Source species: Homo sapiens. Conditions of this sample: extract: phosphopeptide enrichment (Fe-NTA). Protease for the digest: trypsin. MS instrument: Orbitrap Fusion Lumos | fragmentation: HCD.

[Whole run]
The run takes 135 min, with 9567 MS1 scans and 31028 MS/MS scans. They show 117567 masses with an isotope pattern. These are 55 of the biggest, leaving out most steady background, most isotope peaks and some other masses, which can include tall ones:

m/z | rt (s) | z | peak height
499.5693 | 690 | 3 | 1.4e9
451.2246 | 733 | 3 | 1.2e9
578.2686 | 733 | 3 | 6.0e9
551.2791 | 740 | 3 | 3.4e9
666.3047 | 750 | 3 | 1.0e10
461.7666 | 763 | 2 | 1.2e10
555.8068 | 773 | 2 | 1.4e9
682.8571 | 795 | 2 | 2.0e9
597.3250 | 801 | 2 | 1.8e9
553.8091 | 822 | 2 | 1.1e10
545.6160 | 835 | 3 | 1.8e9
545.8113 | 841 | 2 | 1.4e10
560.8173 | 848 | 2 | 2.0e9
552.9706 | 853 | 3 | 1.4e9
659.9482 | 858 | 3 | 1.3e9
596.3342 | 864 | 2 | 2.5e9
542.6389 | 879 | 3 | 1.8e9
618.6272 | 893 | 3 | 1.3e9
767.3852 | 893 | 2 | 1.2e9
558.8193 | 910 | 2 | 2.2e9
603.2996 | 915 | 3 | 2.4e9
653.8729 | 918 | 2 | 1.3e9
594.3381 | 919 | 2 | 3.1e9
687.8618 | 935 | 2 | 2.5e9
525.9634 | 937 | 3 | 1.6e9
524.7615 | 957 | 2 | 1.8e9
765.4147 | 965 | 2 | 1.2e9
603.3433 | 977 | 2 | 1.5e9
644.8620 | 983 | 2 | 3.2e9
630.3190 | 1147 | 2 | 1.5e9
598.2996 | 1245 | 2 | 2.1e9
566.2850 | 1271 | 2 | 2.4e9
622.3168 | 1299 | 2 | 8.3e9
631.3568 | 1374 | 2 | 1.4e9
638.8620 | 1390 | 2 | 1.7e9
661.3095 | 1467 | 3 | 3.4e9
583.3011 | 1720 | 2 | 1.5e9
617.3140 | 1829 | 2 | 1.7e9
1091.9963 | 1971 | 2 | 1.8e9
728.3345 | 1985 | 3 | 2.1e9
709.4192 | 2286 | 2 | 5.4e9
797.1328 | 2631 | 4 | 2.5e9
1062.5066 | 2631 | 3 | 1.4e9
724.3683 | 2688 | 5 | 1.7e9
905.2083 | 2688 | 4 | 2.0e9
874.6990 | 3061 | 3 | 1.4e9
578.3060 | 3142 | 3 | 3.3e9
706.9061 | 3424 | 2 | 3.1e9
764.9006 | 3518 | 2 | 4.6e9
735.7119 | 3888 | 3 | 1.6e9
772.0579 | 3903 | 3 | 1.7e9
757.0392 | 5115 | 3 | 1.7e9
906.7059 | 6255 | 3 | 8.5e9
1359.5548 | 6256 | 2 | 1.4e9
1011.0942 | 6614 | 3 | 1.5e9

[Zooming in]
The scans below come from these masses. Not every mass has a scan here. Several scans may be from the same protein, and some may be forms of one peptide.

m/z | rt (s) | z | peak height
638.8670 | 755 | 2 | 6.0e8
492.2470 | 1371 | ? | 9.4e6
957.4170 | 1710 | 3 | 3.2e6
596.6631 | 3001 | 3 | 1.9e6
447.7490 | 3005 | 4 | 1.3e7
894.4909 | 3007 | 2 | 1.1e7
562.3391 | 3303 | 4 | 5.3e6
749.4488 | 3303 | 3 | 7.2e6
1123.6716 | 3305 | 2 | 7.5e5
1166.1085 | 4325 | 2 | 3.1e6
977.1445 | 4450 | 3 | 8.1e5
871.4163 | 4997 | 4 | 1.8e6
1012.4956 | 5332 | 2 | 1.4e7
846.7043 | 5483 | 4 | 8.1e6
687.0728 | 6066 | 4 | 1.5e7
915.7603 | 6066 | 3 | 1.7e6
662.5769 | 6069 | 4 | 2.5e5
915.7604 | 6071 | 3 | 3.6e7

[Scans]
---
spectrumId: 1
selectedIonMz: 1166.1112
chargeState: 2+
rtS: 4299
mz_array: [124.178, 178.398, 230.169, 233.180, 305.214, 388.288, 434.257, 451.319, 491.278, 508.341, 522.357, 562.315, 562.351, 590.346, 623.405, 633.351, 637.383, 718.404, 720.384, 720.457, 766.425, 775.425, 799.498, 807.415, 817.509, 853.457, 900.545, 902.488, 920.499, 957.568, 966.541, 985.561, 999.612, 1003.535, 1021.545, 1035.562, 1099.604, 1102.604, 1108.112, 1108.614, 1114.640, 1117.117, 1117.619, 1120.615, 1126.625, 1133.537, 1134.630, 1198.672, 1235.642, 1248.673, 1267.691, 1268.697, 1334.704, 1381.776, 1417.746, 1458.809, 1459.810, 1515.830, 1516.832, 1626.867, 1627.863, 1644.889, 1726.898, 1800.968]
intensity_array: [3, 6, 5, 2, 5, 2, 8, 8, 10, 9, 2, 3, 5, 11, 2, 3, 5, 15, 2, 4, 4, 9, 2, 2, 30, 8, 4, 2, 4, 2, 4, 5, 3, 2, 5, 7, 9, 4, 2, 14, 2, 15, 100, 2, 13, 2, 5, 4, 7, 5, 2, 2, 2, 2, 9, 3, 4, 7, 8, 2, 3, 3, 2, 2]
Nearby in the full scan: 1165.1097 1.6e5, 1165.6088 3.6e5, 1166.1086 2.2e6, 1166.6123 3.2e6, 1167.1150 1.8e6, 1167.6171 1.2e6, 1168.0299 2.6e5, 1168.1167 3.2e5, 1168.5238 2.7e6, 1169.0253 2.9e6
Sequence: (tmtpro)-EGVQGPLNVS(ph)LSEEGK(tmtpro) [0.99]
From: Nucleoprotein TPR (TPR, P12270)
Explained peaks: 1117.117 [parent-H3PO4 2+], 718.404 [b4], 590.346 [b3], 491.278 [b2], 508.341 [y2], 775.425 [b5], 1099.604 [b8], 451.319 [y1], 434.257 [b1], 1516.832 [y12-H3PO4 M+1], 853.457 [y5], 1515.830 [y12-H3PO4], 1035.562 [y7-H3PO4], 1134.630 [y8-H3PO4], 562.351 [a3], 985.561 [b7], 637.383 [y3], 1248.673 [y9-H3PO4], 305.214 [cleaved tag], 966.541 [y6], 1198.672 [b9], 1459.810 [y11-H3PO4 M+1], 766.425 [y4], 1458.809 [y11-H3PO4], 807.415 [y12 2+], 1268.697 [b10-H3PO4 M+1], 957.568 [a7], 1267.691 [b10-H3PO4], 1133.537 [y7]

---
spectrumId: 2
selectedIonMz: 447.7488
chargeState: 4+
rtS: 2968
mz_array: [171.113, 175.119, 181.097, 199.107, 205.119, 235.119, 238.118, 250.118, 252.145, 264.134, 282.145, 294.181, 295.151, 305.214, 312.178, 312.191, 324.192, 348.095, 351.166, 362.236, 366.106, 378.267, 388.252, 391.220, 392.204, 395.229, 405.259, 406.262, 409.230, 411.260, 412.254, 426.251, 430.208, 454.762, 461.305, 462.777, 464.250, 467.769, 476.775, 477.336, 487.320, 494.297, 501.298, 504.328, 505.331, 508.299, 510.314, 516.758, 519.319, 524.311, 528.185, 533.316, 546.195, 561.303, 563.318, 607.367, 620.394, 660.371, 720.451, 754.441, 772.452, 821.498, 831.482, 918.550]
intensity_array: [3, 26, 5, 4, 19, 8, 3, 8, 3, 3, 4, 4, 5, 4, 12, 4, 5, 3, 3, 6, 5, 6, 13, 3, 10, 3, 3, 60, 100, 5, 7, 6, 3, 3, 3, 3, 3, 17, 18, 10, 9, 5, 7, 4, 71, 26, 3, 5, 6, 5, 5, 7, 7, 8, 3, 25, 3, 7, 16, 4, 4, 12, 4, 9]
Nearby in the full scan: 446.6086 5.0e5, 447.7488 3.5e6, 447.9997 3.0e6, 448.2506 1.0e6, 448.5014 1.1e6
Sequence: (tmtpro)-TVPST(ph)PTLVVPHR [0.85] or (tmtpro)-TVPS(ph)TPTLVVPHR [0.10]
Localization is not certain.
From: Nucleoprotein TPR (TPR, P12270)
Explained peaks, assuming the first: 409.230 [y3], 505.331 [b2], 406.262 [b1], 508.299 [y4], 175.119 [y1], 607.367 [y5], 205.119 [y3 2+], 720.451 [y6], 821.498 [y7], 312.178 [y2], 477.336 [a2], 392.204 [y3-NH3], 487.320 [b2-H2O], 918.550 [y8], 235.119 [internal-PH], 501.298 [y9-H3PO4 2+], 378.267 [a1], 181.097 [internal-PT-H2O], 366.106 [internal-PST(ph)], 411.260 [internal-PTLV], 295.151 [y2-NH3], 305.214 [cleaved tag], 772.452 [b5-H3PO4], 312.191 [internal-PTL], 199.107 [internal-PT], 294.181 [internal-PTL-H2O], 171.113 [internal-PT-CO], 348.095 [internal-PST(ph)-H2O], 391.220 [y3-H2O]

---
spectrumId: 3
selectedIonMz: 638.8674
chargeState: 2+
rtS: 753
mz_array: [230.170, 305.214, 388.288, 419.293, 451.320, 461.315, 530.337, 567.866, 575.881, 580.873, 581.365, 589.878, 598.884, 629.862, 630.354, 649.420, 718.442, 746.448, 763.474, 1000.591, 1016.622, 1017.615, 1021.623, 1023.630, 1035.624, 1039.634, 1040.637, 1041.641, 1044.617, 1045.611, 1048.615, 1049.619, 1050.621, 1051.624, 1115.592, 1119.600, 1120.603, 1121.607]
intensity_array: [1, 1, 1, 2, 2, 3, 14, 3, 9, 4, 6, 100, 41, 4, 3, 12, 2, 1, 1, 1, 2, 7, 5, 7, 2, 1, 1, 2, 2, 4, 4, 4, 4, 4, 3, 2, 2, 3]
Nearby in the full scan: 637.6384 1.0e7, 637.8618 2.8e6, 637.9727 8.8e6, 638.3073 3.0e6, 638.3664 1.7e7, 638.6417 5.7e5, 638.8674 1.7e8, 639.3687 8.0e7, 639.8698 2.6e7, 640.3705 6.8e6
Sequence: unidentified

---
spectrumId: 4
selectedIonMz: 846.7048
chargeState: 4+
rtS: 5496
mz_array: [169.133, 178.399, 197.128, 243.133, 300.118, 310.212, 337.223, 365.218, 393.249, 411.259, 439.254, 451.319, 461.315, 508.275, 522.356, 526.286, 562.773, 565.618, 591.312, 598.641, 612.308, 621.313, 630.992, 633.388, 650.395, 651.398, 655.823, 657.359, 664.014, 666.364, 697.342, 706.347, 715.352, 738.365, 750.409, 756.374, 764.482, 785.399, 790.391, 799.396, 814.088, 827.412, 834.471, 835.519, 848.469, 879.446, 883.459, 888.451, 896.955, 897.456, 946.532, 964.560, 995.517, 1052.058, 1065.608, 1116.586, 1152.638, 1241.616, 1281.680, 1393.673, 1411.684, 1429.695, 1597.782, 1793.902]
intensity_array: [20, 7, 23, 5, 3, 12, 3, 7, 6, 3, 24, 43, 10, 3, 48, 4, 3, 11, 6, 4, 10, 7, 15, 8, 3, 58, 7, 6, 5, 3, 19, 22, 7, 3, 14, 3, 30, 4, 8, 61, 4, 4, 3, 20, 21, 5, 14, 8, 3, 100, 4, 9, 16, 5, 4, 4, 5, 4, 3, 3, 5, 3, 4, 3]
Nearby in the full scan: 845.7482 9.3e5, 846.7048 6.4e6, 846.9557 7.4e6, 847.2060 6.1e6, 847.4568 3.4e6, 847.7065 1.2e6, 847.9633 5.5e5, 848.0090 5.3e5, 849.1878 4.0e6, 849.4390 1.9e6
Sequence: (tmtpro)-RPSTS(ph)QTVSTPAPVPVIESTEAIEAK(tmtpro) [0.35] or (tmtpro)-RPSTSQT(ph)VSTPAPVPVIESTEAIEAK(tmtpro) [0.30] or (tmtpro)-RPS(ph)TSQTVSTPAPVPVIESTEAIEAK(tmtpro) [0.20] or (tmtpro)-RPST(ph)SQTVSTPAPVPVIESTEAIEAK(tmtpro) [0.10]
Localization is not certain.
From: Nucleoprotein TPR (TPR, P12270)
Explained peaks, assuming the first: 897.456 [b14 2+], 799.396 [b12 2+], 651.398 [y3], 522.356 [y2], 451.319 [y1], 764.482 [y4], 439.254 [internal-PVIE], 197.128 [internal-PV], 706.347 [b10-H2O 2+], 848.469 [b14-H3PO4 2+], 835.519 [y5], 169.133 [internal-PV-CO], 995.517 [b16 2+], 750.409 [b12-H3PO4 2+], 310.212 [internal-PVI], 461.315 [b1], 612.308 [b8-H2O 2+], 964.560 [y6], 633.388 [y3-H2O], 888.451 [b14-H2O 2+], 790.391 [b12-H2O 2+], 715.352 [b10 2+], 365.218 [internal-PAPV], 621.313 [b8 2+], 655.823 [b9-H2O 2+], 393.249 [internal-PVPV], 243.133 [internal-IE], 1152.638 [y8], 1411.684 [b10-H2O], 1052.058 [b17 2+], 1597.782 [b12], 1065.608 [y7], 946.532 [b16-H3PO4 2+], 526.286 [internal-PVIES], 1116.586 [b18 2+], 1241.616 [b8], 1281.680 [y9], 562.773 [b7-H2O 2+], 666.364 [b10-H3PO4 2+], 1793.902 [b14], 1429.695 [b10]

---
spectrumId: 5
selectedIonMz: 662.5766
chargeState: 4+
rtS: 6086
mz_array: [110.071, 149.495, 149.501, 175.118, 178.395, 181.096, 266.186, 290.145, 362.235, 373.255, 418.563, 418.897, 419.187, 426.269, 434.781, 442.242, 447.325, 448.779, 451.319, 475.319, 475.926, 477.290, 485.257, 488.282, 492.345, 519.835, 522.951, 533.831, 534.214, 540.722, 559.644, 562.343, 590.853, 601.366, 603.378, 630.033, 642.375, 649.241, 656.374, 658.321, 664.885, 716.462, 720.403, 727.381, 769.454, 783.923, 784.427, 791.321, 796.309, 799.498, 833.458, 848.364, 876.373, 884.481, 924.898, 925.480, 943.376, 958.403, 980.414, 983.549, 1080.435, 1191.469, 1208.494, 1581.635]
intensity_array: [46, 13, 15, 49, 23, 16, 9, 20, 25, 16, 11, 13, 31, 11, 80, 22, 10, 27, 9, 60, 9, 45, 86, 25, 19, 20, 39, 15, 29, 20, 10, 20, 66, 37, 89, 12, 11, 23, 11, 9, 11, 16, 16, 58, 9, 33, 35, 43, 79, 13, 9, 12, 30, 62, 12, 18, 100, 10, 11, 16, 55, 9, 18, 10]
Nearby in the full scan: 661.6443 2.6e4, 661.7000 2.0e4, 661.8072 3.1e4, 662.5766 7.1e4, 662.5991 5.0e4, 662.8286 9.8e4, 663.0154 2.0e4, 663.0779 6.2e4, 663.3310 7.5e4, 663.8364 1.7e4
Sequence: (tmtpro)-GLQLT(-h2o)PGIGGMQQHFFDDEDR [0.90]
From: Nucleoprotein TPR (TPR, P12270)
Explained peaks: 943.376 [y7], 603.378 [b3], 796.309 [y6], 475.319 [b2], 1080.435 [y8], 175.118 [y1], 110.071 [immonium H], 791.321 [y13 2+], 419.187 [y3], 876.373 [y15 2+], 534.214 [y4], 362.235 [b1], 649.241 [y5], 540.722 [y8 2+], 290.145 [y2], 1208.494 [y9], 716.462 [b4], 181.096 [internal-T(-h2o)P], 799.498 [b5], 924.898 [y16 2+], 1581.635 [y13], 447.325 [a2], 1191.469 [y9-NH3], 658.321 [parent-NH3 4+]

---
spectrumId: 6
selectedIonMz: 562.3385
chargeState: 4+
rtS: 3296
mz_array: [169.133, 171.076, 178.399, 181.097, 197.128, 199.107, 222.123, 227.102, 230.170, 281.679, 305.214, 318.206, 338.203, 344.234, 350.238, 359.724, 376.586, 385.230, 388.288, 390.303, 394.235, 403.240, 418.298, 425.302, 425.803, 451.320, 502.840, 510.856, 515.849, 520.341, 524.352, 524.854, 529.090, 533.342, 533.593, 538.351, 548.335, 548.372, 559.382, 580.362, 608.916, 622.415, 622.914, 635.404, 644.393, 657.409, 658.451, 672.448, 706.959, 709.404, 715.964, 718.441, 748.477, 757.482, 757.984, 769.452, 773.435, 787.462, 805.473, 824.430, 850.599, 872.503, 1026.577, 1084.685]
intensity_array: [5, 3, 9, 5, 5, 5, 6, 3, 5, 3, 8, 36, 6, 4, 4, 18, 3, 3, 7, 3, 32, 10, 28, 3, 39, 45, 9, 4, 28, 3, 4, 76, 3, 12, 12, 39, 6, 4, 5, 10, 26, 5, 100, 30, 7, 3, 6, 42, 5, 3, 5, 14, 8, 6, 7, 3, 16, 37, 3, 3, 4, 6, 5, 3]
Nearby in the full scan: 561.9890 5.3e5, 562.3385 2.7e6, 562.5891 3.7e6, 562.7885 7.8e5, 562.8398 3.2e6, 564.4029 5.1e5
Sequence: (tmtpro)-IK(tmtpro)PTPVVST(ph)PSK(tmtpro) [0.98]
From: Nucleoprotein TPR (TPR, P12270)
Explained peaks: 622.914 [b6 2+], 524.854 [b4 2+], 451.320 [y1], 672.448 [b7 2+], 425.803 [b2 2+], 538.351 [y2], 318.206 [y3 2+], 635.404 [y3], 418.298 [b1], 515.849 [b4-H2O 2+], 359.724 [y4-H3PO4 2+], 718.441 [y4-H3PO4], 403.240 [y5-H3PO4 2+], 305.214 [cleaved tag], 757.984 [b9-H3PO4 2+ M+1], 757.482 [b9-H3PO4 2+], 197.128 [internal-PV], 169.133 [internal-PV-CO], 199.107 [internal-PT], 715.964 [b8 2+], 181.097 [internal-PT-H2O], 706.959 [b8-H2O 2+], 850.599 [b2], 520.341 [y2-H2O], 390.303 [a1], 805.473 [y5-H3PO4]

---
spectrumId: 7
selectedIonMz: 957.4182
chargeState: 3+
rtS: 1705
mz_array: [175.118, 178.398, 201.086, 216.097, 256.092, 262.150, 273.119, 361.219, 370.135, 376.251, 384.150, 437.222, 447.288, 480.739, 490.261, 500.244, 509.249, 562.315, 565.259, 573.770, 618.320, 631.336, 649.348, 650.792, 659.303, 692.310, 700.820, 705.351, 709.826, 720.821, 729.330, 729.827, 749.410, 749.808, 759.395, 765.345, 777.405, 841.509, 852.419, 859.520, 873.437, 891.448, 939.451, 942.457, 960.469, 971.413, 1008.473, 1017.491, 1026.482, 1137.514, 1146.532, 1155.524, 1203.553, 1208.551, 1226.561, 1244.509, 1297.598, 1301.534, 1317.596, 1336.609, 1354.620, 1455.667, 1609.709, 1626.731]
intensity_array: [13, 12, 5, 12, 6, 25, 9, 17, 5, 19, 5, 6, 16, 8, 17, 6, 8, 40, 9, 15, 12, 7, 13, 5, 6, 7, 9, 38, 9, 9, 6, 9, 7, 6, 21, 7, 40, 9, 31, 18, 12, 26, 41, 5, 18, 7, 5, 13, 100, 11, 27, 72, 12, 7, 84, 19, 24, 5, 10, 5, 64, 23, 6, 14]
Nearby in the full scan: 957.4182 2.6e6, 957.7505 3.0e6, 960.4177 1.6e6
Sequence: (tmtpro)-AADSQNS(ph)GEGNTGAAESSFSQEVSR [0.98]
From: Nucleoprotein TPR (TPR, P12270)
Explained peaks: 1026.482 [y9], 1226.561 [y11], 1155.524 [y10], 1354.620 [y13], 939.451 [y8], 562.315 [b3], 777.405 [b5], 705.351 [y6], 852.419 [y7], 1146.532 [b9-H3PO4], 891.448 [b6], 262.150 [y2], 1297.598 [y12], 1455.667 [y14], 759.395 [b5-H2O], 1244.509 [b9], 376.251 [b1], 960.469 [b7-H3PO4], 361.219 [y3], 490.261 [y4], 447.288 [b2], 1626.731 [y16], 175.118 [y1], 649.348 [b4], 1017.491 [b8-H3PO4], 618.320 [y5], 216.097 [internal-SQ], 873.437 [b6-H2O], 1203.553 [b10-H3PO4], 1137.514 [y10-H2O], 1317.596 [b11-H3PO4], 273.119 [internal-GNT], 631.336 [b4-H2O], 1208.551 [y11-H2O], 749.410 [a5], 1609.709 [y16-NH3], 1301.534 [b10], 1336.609 [y13-H2O], 201.086 [internal-AE], 1008.473 [y9-H2O]

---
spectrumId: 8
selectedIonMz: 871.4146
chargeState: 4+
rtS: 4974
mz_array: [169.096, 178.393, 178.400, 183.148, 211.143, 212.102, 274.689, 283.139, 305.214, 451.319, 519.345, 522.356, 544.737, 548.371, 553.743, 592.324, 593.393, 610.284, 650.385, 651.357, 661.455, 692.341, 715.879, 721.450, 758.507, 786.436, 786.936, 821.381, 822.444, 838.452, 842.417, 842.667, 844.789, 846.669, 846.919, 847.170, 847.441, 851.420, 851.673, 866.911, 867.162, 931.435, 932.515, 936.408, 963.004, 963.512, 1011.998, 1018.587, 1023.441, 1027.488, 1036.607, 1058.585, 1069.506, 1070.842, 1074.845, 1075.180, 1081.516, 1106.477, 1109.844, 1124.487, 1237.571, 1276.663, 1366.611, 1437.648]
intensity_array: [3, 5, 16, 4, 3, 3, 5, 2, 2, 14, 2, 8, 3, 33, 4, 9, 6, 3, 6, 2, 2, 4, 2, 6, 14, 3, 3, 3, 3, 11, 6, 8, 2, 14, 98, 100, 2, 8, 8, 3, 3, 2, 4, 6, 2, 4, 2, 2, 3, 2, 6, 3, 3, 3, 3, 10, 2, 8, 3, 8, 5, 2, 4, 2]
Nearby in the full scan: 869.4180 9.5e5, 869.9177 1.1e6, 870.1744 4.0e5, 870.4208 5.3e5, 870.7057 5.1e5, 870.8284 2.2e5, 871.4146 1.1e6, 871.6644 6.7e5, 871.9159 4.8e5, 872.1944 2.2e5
Sequence: (tmtpro)-EEEEDSTIEASDQVSDDT(ph)VEMPLPK(tmtpro) at M+1 [0.30] or (tmtpro)-EEEEDSTIEAS(ph)DQVSDDTVEMPLPK(tmtpro) at M+1 [0.30] or (tmtpro)-EEEEDSTIEASDQVS(ph)DDTVEMPLPK(tmtpro) at M+1 [0.30]
Localization is not certain.
From: Nucleoprotein TPR (TPR, P12270)
Explained peaks, assuming the first: 548.371 [y2], 758.507 [y4], 451.319 [y1], 1124.487 [b7], 1106.477 [b7-H2O], 936.408 [b5], 274.689 [y2 2+], 1237.571 [b8], 1366.611 [b9], 692.341 [b3], 1023.441 [b6], 821.381 [b4], 305.214 [cleaved tag], 1437.648 [b10], 661.455 [y3], 715.879 [y10-H3PO4 2+], 1018.587 [y6]

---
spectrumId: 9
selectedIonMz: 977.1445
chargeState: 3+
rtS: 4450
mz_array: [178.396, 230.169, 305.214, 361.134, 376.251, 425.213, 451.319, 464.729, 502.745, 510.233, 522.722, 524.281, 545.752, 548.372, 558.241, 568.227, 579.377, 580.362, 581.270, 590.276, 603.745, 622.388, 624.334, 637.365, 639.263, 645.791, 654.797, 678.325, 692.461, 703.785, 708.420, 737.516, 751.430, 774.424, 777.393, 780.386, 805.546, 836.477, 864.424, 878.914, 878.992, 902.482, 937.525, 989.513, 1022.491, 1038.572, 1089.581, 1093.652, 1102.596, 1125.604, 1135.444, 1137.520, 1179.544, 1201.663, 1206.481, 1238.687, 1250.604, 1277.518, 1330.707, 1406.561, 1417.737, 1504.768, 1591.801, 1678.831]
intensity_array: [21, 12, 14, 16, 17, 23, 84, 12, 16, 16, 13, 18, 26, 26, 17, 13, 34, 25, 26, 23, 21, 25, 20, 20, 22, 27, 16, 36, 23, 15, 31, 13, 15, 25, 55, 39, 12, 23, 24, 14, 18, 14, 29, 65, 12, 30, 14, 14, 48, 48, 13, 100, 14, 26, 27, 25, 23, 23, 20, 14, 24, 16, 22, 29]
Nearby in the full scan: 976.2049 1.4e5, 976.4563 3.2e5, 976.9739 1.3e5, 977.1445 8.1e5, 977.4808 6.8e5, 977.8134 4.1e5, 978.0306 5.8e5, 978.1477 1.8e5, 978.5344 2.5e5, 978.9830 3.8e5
Sequence: (tmtpro)-DEEVSSADISSSSEVISQHLVSYR at M+1 [0.90]
From: Nucleoprotein TPR (TPR, P12270)
Explained peaks: 1137.520 [b8], 989.513 [y8], 777.393 [b4], 1102.596 [y9], 678.325 [b3], 1678.831 [y15], 1201.663 [y10], 774.424 [y6], 864.424 [b5], 1417.737 [y12], 425.213 [y3], 1250.604 [b9], 1591.801 [y14], 1330.707 [y11], 637.365 [y5], 524.281 [y4], 361.134 [internal-SSAD], 1504.768 [y13], 902.482 [y7], 305.214 [cleaved tag], 1022.491 [b7]

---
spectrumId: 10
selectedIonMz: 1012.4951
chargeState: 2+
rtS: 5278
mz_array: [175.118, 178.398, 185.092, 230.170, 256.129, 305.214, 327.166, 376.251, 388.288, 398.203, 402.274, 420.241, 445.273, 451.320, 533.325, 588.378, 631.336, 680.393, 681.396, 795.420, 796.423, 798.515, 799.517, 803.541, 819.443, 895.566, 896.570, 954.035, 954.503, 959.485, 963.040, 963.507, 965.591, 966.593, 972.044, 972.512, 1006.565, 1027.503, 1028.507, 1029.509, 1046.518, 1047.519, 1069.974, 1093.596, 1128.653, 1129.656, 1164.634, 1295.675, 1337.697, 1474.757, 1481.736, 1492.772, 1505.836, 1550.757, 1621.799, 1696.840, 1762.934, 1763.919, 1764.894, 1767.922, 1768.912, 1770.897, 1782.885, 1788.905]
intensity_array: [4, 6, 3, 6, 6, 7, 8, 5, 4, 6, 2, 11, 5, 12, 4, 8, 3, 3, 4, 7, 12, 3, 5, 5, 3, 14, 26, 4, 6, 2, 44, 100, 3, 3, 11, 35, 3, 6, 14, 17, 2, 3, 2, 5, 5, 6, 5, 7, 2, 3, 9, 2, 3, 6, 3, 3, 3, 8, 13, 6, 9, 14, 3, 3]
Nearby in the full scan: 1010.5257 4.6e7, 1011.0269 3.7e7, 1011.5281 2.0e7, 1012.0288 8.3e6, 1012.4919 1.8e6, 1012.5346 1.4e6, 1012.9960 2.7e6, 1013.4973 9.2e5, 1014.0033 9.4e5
Sequence: (tmtpro)-AS(ph)GEMASAQYITAALR [0.90]
From: Ubiquitin carboxyl-terminal hydrolase 14 (USP14, P54578)
Explained peaks: 963.507 [parent-H3PO4 2+], 1481.736 [y14], 305.214 [cleaved tag], 1295.675 [y12], 1550.757 [y15-H3PO4], 376.251 [b1], 445.273 [b2-H3PO4], 1164.634 [y11], 1093.596 [y10], 175.118 [y1], 1006.565 [y9], 631.336 [b4-H3PO4]

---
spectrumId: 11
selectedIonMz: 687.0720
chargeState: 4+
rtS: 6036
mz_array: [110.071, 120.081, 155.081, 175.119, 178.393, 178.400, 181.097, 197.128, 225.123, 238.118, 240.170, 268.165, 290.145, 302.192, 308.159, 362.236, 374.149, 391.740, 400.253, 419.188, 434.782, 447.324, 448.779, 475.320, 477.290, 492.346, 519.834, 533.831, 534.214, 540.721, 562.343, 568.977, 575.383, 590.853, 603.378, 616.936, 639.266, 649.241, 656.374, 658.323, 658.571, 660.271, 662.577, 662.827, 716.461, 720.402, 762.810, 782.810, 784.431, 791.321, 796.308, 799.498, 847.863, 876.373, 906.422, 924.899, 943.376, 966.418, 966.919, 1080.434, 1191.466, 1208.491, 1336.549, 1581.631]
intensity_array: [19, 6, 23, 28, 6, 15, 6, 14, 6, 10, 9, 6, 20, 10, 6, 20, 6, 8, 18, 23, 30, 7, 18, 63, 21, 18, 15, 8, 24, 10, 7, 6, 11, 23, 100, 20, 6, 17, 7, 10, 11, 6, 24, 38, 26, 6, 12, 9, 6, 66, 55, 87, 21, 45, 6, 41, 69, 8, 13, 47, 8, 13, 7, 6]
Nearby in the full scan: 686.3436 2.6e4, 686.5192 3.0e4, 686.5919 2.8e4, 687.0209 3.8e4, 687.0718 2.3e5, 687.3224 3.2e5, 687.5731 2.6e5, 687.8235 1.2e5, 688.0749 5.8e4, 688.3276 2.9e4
Relative to scan 5, the neutral mass is about 97.98 Da heavier. The peaks in common include scan 5's y7, y8, y8 2+, y9, y13, y13 2+, y15 2+ and y16 2+.
Sequence: (tmtpro)-GLQLT(ph)PGIGGMQQHFFDDEDR [0.99]
From: Nucleoprotein TPR (TPR, P12270)
Explained peaks: 603.378 [b3], 799.498 [b5-H3PO4], 943.376 [y7], 791.321 [y13 2+], 475.320 [b2], 796.308 [y6], 1080.434 [y8], 876.373 [y15 2+], 924.899 [y16 2+], 662.827 [parent-H3PO4 4+ M+1], 175.119 [y1], 716.461 [b4], 662.577 [parent-H3PO4 4+], 534.214 [y4], 155.081 [internal-PG], 419.188 [y3], 847.863 [y14 2+], 616.936 [y16 3+], 362.236 [b1], 290.145 [y2], 110.071 [immonium H], 649.241 [y5], 1208.491 [y9], 966.919 [y17-H3PO4 2+ M+1], 762.810 [y12 2+], 575.383 [a3], 540.721 [y8 2+], 782.810 [y13-NH3 2+], 966.418 [y17-H3PO4 2+], 1191.466 [y9-NH3], 447.324 [a2], 1336.549 [y10], 120.081 [immonium F], 1581.631 [y13], 374.149 [internal-GGMQ], 660.271 [y10-NH3 2+], 268.165 [internal-PGI]

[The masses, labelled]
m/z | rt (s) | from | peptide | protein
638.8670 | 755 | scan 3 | not assigned | -
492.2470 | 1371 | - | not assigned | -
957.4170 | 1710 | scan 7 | (tmtpro)-AADSQNS(ph)GEGNTGAAESSFSQEVSR | TPR
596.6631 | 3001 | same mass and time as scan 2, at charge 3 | (tmtpro)-TVPST(ph)PTLVVPHR (site uncertain) | TPR
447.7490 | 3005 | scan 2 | (tmtpro)-TVPST(ph)PTLVVPHR (site uncertain) | TPR
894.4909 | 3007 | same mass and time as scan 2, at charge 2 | (tmtpro)-TVPST(ph)PTLVVPHR (site uncertain) | TPR
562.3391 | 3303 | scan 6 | (tmtpro)-IK(tmtpro)PTPVVST(ph)PSK(tmtpro) | TPR
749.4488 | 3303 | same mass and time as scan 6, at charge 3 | (tmtpro)-IK(tmtpro)PTPVVST(ph)PSK(tmtpro) | TPR
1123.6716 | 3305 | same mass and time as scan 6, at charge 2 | (tmtpro)-IK(tmtpro)PTPVVST(ph)PSK(tmtpro) | TPR
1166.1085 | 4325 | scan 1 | (tmtpro)-EGVQGPLNVS(ph)LSEEGK(tmtpro) | TPR
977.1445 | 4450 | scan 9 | (tmtpro)-DEEVSSADISSSSEVISQHLVSYR at M+1 | TPR
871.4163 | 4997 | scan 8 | (tmtpro)-EEEEDSTIEASDQVSDDT(ph)VEMPLPK(tmtpro) at M+1 (site uncertain) | TPR
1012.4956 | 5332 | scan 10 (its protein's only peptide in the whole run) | (tmtpro)-AS(ph)GEMASAQYITAALR | USP14 (rests on one peptide)
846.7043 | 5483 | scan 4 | (tmtpro)-RPSTS(ph)QTVSTPAPVPVIESTEAIEAK(tmtpro) (site uncertain) | TPR
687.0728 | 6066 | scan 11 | (tmtpro)-GLQLT(ph)PGIGGMQQHFFDDEDR | TPR
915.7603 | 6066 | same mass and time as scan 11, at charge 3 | (tmtpro)-GLQLT(ph)PGIGGMQQHFFDDEDR | TPR
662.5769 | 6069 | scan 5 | (tmtpro)-GLQLT(-h2o)PGIGGMQQHFFDDEDR | TPR
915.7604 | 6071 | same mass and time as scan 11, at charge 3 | (tmtpro)-GLQLT(ph)PGIGGMQQHFFDDEDR | TPR

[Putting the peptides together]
- Scans 1, 2, 4, 5, 6, 7, 8, 9 and 11: 8 peptides of Nucleoprotein TPR (TPR, P12270). These scans cover residues 518-541, 644-669, 1176-1191, 1669-1680, 1833-1857, 2031-2055 and 2112-2145 of its 2363 residues.